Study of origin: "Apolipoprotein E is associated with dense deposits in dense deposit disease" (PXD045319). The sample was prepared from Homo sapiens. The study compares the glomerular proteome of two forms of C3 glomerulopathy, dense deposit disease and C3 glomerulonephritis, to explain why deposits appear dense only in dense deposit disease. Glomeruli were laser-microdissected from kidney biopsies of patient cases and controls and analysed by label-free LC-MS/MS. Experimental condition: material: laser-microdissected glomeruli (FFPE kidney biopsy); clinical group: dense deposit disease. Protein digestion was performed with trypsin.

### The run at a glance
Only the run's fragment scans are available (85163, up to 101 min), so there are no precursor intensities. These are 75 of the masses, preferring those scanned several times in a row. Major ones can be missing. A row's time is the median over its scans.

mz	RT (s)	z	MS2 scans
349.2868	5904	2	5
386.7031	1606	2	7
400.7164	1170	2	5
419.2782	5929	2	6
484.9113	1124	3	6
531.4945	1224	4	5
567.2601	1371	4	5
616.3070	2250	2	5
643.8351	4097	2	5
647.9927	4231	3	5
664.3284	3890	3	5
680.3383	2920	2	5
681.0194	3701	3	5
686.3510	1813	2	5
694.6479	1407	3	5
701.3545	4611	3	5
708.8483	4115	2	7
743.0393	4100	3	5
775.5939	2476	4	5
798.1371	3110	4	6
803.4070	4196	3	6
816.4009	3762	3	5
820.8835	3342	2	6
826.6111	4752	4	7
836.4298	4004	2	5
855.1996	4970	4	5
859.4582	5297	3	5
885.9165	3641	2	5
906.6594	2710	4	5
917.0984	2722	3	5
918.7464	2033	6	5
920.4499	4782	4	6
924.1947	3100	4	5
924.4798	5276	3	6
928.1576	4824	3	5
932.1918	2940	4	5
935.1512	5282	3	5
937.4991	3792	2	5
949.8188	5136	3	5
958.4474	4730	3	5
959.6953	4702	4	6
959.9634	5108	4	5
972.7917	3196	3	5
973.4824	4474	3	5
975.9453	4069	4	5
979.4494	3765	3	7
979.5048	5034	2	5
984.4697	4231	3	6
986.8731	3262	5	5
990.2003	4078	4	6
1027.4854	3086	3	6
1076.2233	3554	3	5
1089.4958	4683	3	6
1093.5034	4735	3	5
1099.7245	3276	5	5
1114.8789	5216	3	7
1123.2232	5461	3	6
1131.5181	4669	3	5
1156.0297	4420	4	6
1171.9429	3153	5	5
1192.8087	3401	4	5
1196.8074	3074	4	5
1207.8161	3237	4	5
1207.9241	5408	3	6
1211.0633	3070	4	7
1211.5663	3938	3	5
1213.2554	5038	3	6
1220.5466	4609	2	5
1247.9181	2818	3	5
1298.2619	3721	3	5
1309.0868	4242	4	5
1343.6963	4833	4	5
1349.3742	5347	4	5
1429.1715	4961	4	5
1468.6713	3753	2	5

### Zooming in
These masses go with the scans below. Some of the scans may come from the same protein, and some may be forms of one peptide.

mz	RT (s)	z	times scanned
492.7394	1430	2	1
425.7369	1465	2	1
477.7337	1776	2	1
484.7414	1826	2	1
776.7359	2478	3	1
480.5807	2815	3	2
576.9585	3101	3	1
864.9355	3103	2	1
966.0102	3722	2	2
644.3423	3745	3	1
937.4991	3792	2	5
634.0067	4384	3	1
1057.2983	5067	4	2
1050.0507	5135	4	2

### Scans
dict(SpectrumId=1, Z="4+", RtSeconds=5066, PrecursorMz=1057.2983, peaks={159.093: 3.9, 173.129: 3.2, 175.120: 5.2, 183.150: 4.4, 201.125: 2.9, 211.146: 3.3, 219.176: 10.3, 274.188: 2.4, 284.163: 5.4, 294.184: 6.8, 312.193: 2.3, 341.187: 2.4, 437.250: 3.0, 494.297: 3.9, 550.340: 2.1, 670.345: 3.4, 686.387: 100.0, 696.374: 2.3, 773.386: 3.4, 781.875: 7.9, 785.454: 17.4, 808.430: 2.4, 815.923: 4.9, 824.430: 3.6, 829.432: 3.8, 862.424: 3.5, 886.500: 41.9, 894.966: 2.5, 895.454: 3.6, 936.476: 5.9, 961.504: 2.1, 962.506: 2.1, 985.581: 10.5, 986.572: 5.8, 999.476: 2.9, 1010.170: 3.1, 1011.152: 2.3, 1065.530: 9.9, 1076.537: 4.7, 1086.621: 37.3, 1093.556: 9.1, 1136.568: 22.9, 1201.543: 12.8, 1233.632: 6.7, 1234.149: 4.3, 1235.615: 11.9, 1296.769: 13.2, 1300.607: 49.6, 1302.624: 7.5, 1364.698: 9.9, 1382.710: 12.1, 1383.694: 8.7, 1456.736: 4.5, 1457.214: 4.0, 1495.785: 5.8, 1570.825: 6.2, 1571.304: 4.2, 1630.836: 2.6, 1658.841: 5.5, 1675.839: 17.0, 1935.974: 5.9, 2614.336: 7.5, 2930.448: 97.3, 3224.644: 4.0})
ID: VTTVASHTSDSDVPSGVTEVVVK(cam)LFDSDPITVTVPVEVSR [0.25] / VTTVASHTSDSDVPSGVTE(cam)VVVKLFDSDPITVTVPVEVSR [0.10] / anything else [0.65]
Localization is not certain.
Source protein: Clusterin (CLU, P10909), if the peptide is right
Identified fragments, assuming the first:
mz,ion
173.129,a2
175.120,y1
183.150,int. PI-CO
201.125,b2
211.146,int. PI
284.163,b3-H2O
294.184,int. PIT-H2O
312.193,int. PIT
341.187,int. VPSG
686.387,y6
696.374,b7
785.454,y7
862.424,b18-H2O 2+
886.500,y8
985.581,y9
999.476,b10
1086.621,y10
1201.543,b12
1233.632,b24 2+
1296.769,y12
1300.607,b13
1364.698,b26 2+
1456.736,b28-H2O 2+
1457.214,b28-NH3 2+
1570.825,y29 2+
2930.448,b28
3224.644,b31-NH3

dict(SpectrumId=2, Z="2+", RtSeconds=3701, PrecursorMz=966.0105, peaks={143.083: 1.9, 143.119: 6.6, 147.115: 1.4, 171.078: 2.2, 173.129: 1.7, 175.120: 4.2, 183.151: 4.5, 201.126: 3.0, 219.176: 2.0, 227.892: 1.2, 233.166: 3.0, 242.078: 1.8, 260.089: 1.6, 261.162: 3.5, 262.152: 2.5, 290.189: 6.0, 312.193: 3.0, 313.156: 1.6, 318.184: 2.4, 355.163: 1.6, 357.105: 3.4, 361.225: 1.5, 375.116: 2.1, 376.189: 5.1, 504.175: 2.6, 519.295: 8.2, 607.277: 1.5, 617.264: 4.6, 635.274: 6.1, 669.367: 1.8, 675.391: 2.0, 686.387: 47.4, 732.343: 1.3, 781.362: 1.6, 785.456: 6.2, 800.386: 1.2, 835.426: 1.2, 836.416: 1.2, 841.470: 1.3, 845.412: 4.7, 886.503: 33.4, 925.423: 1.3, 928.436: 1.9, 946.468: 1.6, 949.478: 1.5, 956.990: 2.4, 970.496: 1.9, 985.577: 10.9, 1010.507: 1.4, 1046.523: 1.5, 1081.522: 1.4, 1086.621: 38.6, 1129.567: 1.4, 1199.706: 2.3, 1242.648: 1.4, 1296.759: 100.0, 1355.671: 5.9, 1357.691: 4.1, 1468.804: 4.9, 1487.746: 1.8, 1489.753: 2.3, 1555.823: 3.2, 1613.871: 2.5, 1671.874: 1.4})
ID: LFDSD(cam)PITVTVPVEVSR [0.85] / (cam)-LFDSDPITVTVPVEVSR [0.05]
Localization is not certain.
Source protein: Clusterin (CLU, P10909)
Identified fragments, assuming the first:
mz,ion
173.129,int. TV-CO
175.120,y1
201.126,int. TV
233.166,a2
242.078,int. SD(cam)-H2O
260.089,int. SD(cam)
261.162,b2
262.152,y2
312.193,int. PIT
357.105,int. DSD(cam)-H2O
361.225,y3
375.116,int. DSD(cam)
376.189,b3
607.277,a5
617.264,b5-H2O
635.274,b5
669.367,y6-NH3
686.387,y6
785.456,y7
845.412,b7
886.503,y8
928.436,b8-H2O
946.468,b8
985.577,y9
1086.621,y10
1199.706,y11
1296.759,y12
1468.804,y13
1555.823,y14

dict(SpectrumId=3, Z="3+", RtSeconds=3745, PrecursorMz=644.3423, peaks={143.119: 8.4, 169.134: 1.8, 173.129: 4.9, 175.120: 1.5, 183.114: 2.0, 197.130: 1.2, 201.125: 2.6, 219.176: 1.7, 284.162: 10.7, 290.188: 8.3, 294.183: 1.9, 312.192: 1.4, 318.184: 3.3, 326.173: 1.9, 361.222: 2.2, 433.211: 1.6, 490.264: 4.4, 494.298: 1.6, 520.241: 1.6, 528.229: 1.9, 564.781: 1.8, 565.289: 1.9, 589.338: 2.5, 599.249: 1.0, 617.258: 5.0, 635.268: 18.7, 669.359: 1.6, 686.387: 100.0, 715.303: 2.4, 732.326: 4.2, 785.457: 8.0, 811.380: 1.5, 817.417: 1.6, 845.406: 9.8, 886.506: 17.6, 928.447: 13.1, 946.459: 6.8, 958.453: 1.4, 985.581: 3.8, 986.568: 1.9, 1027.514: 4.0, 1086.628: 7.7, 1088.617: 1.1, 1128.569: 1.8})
Same neutral mass as scan 2, in a different charge state. A modification may sit on another residue here, which would move the fragments between the two sites. Shared peaks include scan 2's b8, y1, y3, y6, y7, y8, y9 and y10.
ID: (cam)-LFDSDPITVTVPVEVSR [0.75] / anything else [0.25]
Source protein: Clusterin (CLU, P10909), if the peptide is right
Identified fragments:
mz,ion
143.119,a1
169.134,int. VP-CO
173.129,int. TV-CO
175.120,y1
183.114,int. TV-H2O
197.130,int. VP
201.125,int. TV
290.188,a2
294.183,int. PIT-H2O
312.192,int. PIT
318.184,b2
326.173,int. DPI
361.222,y3
433.211,b3
490.264,y4
520.241,b4
589.338,y5
617.258,b5-H2O
635.268,b5
669.359,y6-NH3
686.387,y6
732.326,b6
785.457,y7
817.417,a7
845.406,b7
886.506,y8
928.447,b8-H2O
946.459,b8
985.581,y9
1027.514,b9-H2O
1086.628,y10
1128.569,b10-H2O

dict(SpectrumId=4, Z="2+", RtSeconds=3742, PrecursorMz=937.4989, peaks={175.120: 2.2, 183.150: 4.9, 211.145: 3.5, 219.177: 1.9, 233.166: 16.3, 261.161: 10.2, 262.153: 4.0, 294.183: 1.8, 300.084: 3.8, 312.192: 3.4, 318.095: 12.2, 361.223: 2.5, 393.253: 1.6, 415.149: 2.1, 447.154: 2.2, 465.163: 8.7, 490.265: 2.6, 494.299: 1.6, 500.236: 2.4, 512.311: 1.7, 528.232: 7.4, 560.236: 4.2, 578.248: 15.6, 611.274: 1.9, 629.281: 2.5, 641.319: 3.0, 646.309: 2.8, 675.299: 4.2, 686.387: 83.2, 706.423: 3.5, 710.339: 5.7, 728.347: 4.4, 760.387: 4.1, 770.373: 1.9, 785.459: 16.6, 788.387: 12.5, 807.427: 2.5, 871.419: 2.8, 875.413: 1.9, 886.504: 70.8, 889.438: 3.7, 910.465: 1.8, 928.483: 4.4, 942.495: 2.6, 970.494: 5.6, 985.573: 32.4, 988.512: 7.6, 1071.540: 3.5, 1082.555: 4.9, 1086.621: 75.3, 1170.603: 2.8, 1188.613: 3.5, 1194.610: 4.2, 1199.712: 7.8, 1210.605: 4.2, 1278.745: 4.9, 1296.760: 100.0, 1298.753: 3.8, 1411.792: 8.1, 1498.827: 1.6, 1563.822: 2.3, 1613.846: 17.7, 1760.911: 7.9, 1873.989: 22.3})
Compared with scan 2, the neutral mass is about 57.02 Da lighter. Recurring here: that scan's y3, y6, y7, y8, y9, y10, y11 and y12. Moved by the same mass: that scan's b5 to 578.248, b7 to 788.387, b8 to 889.438, y13 to 1411.792, y14 to 1498.827.
ID: LFDSDPITVTVPVEVSR [0.99]
Source protein: Clusterin (CLU, P10909)
Identified fragments:
mz,ion
175.120,y1
183.150,int. PI-CO
211.145,int. PI
233.166,a2
261.161,b2
262.153,y2
294.183,int. PIT-H2O
300.084,int. DSD-H2O
312.192,int. PIT
318.095,int. DSD
361.223,y3
415.149,int. DSDP
465.163,int. FDSD
490.265,y4
512.311,int. PITVT
560.236,b5-H2O
578.248,b5
675.299,b6
686.387,y6
760.387,a7
770.373,b7-H2O
785.459,y7
788.387,b7
807.427,y15 2+
871.419,b8-H2O
886.504,y8
889.438,b8
970.494,b9-H2O
985.573,y9
988.512,b9
1071.540,b10-H2O
1086.621,y10
1170.603,b11-H2O
1188.613,b11
1199.712,y11
1278.745,y12-H2O
1296.760,y12
1411.792,y13
1498.827,y14
1613.846,y15
1760.911,y16
1873.989,precursor

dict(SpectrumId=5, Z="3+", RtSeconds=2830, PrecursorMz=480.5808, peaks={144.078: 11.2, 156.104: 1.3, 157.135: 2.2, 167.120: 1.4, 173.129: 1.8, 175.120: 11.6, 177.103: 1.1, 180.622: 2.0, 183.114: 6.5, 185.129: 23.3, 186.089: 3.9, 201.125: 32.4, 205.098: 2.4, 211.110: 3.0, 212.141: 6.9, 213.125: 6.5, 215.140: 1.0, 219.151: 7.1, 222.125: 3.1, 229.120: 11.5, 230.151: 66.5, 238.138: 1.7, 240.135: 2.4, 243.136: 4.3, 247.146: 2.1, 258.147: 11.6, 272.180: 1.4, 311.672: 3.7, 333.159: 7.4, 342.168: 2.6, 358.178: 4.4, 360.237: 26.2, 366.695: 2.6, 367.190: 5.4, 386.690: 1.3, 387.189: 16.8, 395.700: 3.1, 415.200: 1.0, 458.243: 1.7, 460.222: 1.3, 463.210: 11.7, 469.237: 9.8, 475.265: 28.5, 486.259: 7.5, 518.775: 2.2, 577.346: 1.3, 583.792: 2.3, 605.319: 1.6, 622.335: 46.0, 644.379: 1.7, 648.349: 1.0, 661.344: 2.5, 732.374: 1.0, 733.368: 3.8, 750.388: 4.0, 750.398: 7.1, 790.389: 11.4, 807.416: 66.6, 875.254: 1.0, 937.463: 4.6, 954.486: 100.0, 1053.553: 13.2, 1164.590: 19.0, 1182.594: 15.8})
ID: no confident match

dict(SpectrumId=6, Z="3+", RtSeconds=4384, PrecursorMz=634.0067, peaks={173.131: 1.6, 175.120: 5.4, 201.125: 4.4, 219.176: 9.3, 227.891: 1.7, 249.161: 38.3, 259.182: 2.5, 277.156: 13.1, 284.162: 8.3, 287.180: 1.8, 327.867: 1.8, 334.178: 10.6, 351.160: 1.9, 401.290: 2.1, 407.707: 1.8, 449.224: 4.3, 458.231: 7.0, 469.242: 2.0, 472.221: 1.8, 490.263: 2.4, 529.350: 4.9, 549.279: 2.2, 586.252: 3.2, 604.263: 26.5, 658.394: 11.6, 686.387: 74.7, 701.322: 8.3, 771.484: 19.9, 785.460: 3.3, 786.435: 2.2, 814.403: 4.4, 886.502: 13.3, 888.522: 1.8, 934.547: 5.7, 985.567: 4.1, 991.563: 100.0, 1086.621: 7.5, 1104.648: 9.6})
Compared with scan 4, this peptide measures about 26.02 Da heavier. The peaks in common include scan 4's y1, y4, y6, y7, y8, y9 and y10. Moved by the same mass: that scan's b2 to 287.180, b5 to 604.263, b6 to 701.322, b7 to 814.403.
ID: (+26)-LFDSDPITVTVPVEVSR [0.85] / anything else [0.15]
Source protein: Clusterin (CLU, P10909)
Identified fragments:
mz,ion
175.120,y1
259.182,a2
287.180,b2
490.263,y4
586.252,b5-H2O
604.263,b5
686.387,y6
701.322,b6
785.460,y7
814.403,b7
886.502,y8
985.567,y9
1086.621,y10

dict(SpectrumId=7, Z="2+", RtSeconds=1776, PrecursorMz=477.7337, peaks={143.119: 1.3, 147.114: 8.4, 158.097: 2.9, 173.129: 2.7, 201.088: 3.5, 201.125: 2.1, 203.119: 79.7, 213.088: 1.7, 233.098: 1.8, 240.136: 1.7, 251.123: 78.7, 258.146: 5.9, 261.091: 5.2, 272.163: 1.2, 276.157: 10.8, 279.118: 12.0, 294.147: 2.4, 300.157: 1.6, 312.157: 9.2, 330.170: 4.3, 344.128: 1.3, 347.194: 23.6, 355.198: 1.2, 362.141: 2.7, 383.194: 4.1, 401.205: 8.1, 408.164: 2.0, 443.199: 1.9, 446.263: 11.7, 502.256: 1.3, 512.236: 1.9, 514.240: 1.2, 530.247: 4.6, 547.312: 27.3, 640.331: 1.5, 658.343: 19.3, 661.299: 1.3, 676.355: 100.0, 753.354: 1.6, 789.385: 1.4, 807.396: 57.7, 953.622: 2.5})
ID: FMETVAEK [0.99]
Source protein: Clusterin (CLU, P10909)
Identified fragments:
mz,ion
147.114,y1
173.129,int. TV-CO
201.088,int. AE
201.125,int. TV
233.098,int. ME-CO
251.123,a2
258.146,y2-H2O
261.091,int. ME
272.163,int. TVA
276.157,y2
279.118,b2
300.157,int. VAE
330.170,y3-NH3
344.128,int. MET-H2O
347.194,y3
362.141,int. MET
401.205,int. ETVA
408.164,b3
446.263,y4
547.312,y5
658.343,y6-H2O
661.299,b6-H2O
676.355,y6
789.385,y7-H2O
807.396,y7

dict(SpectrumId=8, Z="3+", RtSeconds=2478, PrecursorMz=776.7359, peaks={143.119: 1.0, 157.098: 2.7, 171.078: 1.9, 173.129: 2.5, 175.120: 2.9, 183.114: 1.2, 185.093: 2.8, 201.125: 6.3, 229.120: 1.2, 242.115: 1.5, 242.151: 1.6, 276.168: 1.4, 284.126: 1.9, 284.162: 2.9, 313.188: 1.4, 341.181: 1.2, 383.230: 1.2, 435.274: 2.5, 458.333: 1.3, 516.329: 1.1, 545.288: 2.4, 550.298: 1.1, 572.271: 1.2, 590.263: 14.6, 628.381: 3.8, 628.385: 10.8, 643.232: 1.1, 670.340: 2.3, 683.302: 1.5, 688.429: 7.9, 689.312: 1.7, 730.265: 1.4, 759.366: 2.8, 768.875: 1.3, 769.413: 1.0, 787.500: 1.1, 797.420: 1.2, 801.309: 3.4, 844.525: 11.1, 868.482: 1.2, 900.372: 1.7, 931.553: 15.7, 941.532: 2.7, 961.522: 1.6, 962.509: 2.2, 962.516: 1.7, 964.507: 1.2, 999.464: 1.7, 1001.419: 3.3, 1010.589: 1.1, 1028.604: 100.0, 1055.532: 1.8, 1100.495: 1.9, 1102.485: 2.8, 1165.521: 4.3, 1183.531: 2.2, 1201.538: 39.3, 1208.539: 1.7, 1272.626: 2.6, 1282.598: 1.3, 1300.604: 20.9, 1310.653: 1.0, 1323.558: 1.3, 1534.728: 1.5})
ID: VTTVASHTSDSDVPSGVTEVVVK(me) [0.35] / anything else [0.65]
Source protein: Clusterin (CLU, P10909), if the peptide is right
Identified fragments:
mz,ion
143.119,y1-H2O
157.098,int. GV
173.129,a2
183.114,b2-H2O
185.093,int. PS
201.125,b2
229.120,int. EV
242.115,int. PSG
284.162,b3-H2O
341.181,int. VPSG
383.230,b4-H2O
458.333,y4
688.429,y6
787.500,y7
797.420,b8
844.525,y8
931.553,y9
1010.589,y10-H2O
1028.604,y10
1055.532,y21-H2O 2+
1183.531,b12-H2O
1201.538,b12
1282.598,b13-H2O
1300.604,b13

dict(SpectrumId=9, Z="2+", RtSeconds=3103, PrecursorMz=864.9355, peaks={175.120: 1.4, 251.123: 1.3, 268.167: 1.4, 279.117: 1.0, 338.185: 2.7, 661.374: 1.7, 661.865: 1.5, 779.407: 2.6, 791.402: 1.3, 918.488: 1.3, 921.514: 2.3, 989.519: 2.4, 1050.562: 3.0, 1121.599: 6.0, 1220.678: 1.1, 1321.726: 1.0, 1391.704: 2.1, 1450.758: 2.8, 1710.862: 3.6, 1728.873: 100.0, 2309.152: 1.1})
Against scan 7, this peptide measures about 774.40 Da heavier. The peaks in common include scan 7's b2. Shifted by that mass: scan 7's y1 to 921.514 (y7 here), y2 to 1050.562 (y8 here), y3 to 1121.599 (y9 here), y4 to 1220.678 (y10 here), y5 to 1321.726 (y11 here).
ID: FMETVAEK(me)ALQEYR [0.90]
Source protein: Clusterin (CLU, P10909)
Identified fragments:
mz,ion
175.120,y1
251.123,a2
279.117,b2
338.185,y2
779.407,y6
791.402,y13 2+
921.514,y7
1050.562,y8
1121.599,y9
1220.678,y10
1321.726,y11
1391.704,b12
1450.758,y12
1728.873,precursor

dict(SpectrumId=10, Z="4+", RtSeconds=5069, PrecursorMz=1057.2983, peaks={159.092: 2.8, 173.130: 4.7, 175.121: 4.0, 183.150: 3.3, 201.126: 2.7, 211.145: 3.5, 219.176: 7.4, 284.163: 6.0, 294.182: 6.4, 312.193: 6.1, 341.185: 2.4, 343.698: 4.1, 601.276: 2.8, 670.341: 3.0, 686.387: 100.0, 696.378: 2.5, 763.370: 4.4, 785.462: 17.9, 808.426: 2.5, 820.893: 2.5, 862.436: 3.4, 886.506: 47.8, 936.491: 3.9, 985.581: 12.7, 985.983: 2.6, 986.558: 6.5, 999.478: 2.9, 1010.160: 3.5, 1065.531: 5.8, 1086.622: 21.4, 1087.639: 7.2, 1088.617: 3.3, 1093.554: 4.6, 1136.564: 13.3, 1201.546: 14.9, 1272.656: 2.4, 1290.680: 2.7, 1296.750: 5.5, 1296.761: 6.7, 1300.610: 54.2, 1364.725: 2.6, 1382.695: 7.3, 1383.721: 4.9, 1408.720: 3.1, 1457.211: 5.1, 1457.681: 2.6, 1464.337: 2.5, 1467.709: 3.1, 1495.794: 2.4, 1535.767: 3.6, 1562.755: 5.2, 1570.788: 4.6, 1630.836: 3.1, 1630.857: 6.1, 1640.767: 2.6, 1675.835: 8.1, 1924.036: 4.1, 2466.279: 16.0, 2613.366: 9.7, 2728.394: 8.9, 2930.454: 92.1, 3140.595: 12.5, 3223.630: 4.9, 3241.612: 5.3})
ID: VTTVASHTSDSDVPSGVTEVVVK(cam)LFDSDPITVTVPVEVSR [0.25] / VTTVASHTSDSDVPSGVTE(cam)VVVKLFDSDPITVTVPVEVSR [0.10] / anything else [0.65]
Localization is not certain.
Source protein: Clusterin (CLU, P10909), if the peptide is right
Identified fragments, assuming the first:
mz,ion
173.130,a2
175.121,y1
183.150,int. PI-CO
201.126,b2
211.145,int. PI
284.163,b3-H2O
294.182,int. PIT-H2O
312.193,int. PIT
341.185,int. VPSG
343.698,y6 2+
601.276,b12 2+
686.387,y6
696.378,b7
785.462,y7
820.893,b17 2+
886.506,y8
985.581,y9
999.478,b10
1086.622,y10
1201.546,b12
1296.750,y12
1300.610,b13
1457.211,b28-NH3 2+
1570.788,b30 2+
1640.767,b17
2466.279,b24
2613.366,b25
2728.394,b26
2930.454,b28
3140.595,b30
3223.630,b31-H2O
3241.612,b31

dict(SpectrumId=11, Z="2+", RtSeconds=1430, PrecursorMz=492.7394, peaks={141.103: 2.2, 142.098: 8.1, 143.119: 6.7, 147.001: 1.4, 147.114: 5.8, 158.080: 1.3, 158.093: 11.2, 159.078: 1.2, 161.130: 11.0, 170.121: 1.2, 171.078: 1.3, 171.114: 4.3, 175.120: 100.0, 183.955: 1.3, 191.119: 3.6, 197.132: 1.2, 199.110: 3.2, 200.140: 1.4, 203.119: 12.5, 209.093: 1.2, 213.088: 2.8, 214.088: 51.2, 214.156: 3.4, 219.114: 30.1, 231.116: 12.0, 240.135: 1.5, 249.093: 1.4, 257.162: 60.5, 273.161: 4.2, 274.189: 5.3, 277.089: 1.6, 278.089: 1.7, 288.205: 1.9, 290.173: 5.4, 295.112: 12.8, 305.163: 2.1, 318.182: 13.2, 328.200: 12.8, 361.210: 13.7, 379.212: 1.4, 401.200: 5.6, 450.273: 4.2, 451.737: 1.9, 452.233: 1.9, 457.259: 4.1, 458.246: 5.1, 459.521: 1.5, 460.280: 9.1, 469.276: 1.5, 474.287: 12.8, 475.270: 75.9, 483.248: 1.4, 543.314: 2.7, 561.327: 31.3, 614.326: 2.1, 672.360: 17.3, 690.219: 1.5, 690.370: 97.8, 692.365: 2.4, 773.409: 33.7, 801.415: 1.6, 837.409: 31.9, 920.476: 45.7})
ID: FM(ox)ETVAEK(me) [0.65] / FM(ox)ETVAE(me)K [0.25]
Localization is not certain.
Source protein: Clusterin (CLU, P10909)
Identified fragments, assuming the first:
mz,ion
143.119,y1-H2O
161.130,y1
231.116,b2-CH4SO
290.173,y2
295.112,b2
361.210,y3
460.280,y4
543.314,y5-H2O
561.327,y5
672.360,y6-H2O
690.370,y6
773.409,y7-CH4SO
837.409,y7

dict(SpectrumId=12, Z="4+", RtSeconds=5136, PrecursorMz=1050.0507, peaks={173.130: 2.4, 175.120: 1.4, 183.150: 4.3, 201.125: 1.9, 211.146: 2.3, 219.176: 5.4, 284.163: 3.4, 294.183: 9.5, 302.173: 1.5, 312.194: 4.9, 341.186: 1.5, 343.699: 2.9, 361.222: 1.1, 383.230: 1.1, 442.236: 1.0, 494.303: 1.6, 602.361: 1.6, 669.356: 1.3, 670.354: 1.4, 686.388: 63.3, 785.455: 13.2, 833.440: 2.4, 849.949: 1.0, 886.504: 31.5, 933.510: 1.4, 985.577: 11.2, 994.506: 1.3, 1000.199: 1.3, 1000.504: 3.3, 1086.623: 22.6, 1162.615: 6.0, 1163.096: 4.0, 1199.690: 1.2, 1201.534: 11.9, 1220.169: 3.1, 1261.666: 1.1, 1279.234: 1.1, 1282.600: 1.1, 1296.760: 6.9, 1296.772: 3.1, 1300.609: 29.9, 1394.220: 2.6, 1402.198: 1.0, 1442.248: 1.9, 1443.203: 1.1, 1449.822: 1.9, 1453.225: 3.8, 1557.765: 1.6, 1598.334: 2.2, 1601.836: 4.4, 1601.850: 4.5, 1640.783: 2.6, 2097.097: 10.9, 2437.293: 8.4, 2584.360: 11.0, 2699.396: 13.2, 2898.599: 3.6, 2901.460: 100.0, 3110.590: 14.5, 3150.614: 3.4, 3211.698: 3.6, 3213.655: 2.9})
ID: VTTVASHTSDSDVPSGVTE(me)VVVK(me)LFDSDPITVTVPVEVSR [0.25] / anything else [0.75]
Source protein: Clusterin (CLU, P10909), if the peptide is right
Identified fragments:
mz,ion
173.130,a2
175.120,y1
183.150,int. PI-CO
201.125,b2
211.146,int. PI
284.163,b3-H2O
294.183,int. PIT-H2O
302.173,b3
312.194,int. PIT
341.186,int. VPSG
343.699,y6 2+
361.222,y3
383.230,b4-H2O
669.356,y6-NH3
686.388,y6
785.455,y7
886.504,y8
985.577,y9
1086.623,y10
1162.615,b23 2+
1201.534,b12
1220.169,y22-NH3 2+
1282.600,b13-H2O
1296.760,y12
1300.609,b13
1640.783,b17
2437.293,b24
2584.360,b25
2699.396,b26
2901.460,b28

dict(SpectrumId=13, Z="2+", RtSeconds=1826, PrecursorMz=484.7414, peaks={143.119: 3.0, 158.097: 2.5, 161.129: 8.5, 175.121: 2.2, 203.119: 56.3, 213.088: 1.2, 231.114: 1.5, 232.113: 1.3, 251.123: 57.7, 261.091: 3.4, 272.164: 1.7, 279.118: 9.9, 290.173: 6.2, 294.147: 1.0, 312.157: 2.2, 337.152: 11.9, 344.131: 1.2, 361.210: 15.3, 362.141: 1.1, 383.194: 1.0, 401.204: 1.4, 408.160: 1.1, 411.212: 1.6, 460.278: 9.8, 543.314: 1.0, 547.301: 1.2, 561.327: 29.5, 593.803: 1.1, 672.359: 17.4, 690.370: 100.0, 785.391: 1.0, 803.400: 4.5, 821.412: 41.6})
Relative to scan 7, the neutral mass is about 14.02 Da heavier. Shared peaks include that scan's b2 and b3. Shifted by that mass: that scan's y1 to 161.129, y2 to 290.173, y3 to 361.210, y4 to 460.278, y5 to 561.327.
ID: FMETVAEK(me) [0.85] / anything else [0.15]
Source protein: Clusterin (CLU, P10909)
Identified fragments:
mz,ion
143.119,y1-H2O
161.129,y1
251.123,a2
261.091,int. ME
272.164,y2-H2O
279.118,b2
290.173,y2
344.131,int. MET-H2O
361.210,y3
362.141,int. MET
401.204,int. ETVA
408.160,b3
411.212,y7 2+
460.278,y4
543.314,y5-H2O
561.327,y5
672.359,y6-H2O
690.370,y6
803.400,y7-H2O
821.412,y7

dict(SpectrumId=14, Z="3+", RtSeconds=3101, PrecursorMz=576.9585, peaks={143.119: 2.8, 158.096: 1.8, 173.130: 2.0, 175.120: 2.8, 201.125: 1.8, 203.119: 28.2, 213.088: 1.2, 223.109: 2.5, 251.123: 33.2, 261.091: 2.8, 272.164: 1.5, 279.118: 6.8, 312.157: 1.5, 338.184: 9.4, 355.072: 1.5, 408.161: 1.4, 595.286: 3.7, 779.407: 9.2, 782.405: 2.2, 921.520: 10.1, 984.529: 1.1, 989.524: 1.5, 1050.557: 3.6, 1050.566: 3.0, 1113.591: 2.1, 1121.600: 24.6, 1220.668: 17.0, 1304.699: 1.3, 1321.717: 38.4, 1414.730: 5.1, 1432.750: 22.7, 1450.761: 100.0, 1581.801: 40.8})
The same neutral mass as scan 9, at another charge and at about the same time. Recurring here: scan 9's y2, y6, y7, y8, y9, y10, y11 and y12.
ID: FMETVAEK(me)ALQEYR [0.90]
Source protein: Clusterin (CLU, P10909)
Identified fragments:
mz,ion
173.130,int. TV-CO
175.120,y1
201.125,int. TV
251.123,a2
261.091,int. ME
272.164,int. EK(me)
279.118,b2
338.184,y2
408.161,b3
595.286,y4
779.407,y6
782.405,y13-H2O 2+
921.520,y7
1050.557,y8
1121.600,y9
1220.668,y10
1304.699,y11-NH3
1321.717,y11
1432.750,y12-H2O
1450.761,y12
1581.801,y13

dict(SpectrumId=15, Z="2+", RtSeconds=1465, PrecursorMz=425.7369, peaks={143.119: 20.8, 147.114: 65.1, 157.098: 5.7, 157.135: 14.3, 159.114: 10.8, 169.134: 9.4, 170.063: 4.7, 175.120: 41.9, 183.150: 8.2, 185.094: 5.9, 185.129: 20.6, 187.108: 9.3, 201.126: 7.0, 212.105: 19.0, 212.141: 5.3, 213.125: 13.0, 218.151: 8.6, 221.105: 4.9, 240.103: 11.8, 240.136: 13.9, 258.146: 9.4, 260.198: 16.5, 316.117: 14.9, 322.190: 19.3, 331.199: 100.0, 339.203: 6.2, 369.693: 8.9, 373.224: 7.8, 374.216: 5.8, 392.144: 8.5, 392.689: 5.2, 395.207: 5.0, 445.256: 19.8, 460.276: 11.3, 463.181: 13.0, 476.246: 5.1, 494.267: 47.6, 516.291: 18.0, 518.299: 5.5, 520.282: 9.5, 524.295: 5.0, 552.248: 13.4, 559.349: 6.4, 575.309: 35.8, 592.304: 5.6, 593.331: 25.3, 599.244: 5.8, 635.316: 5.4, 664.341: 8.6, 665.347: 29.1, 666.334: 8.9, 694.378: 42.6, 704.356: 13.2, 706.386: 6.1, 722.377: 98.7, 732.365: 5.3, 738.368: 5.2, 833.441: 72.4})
ID: (cam)-VTVYPSK [0.85] / anything else [0.15]
Source protein: HLA class II histocompatibility antigen, DRB1 beta chain (HLA-DRB1, P01911) (or a close relative)
Identified fragments:
mz,ion
147.114,y1
157.098,b1
240.136,b2-H2O
258.146,b2
331.199,y3
339.203,b3-H2O
476.246,y4-H2O
494.267,y4
520.282,b4
593.331,y5
694.378,y6
704.356,b6

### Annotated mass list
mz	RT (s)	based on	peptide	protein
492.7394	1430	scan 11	FM(ox)ETVAEK(me) (site uncertain)	CLU
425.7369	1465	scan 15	(cam)-VTVYPSK	HLA-DRB1 (or a close relative)
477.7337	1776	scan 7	FMETVAEK	CLU
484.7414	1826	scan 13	FMETVAEK(me)	CLU
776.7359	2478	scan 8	VTTVASHTSDSDVPSGVTEVVVK(me) (only a guess)	CLU, if the peptide is right
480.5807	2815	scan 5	unassigned	-
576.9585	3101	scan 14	FMETVAEK(me)ALQEYR	CLU
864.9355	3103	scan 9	FMETVAEK(me)ALQEYR	CLU
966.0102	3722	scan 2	LFDSD(cam)PITVTVPVEVSR (site uncertain)	CLU
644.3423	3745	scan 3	(cam)-LFDSDPITVTVPVEVSR (uncertain)	CLU, if the peptide is right
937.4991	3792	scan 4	LFDSDPITVTVPVEVSR	CLU
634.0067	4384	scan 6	(+26)-LFDSDPITVTVPVEVSR	CLU
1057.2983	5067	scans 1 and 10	VTTVASHTSDSDVPSGVTEVVVK(cam)LFDSDPITVTVPVEVSR (only a guess)	CLU, if the peptide is right
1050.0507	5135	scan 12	VTTVASHTSDSDVPSGVTE(me)VVVK(me)LFDSDPITVTVPVEVSR (only a guess)	CLU, if the peptide is right

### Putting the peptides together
- Scans 2, 4, 6, 7, 9, 11, 13 and 14: 3 peptides of Clusterin (CLU, P10909). These scans cover residues 409-425 and 430-443 of its 449 residues. Scans 1, 3, 8, 10 and 12 may belong here too.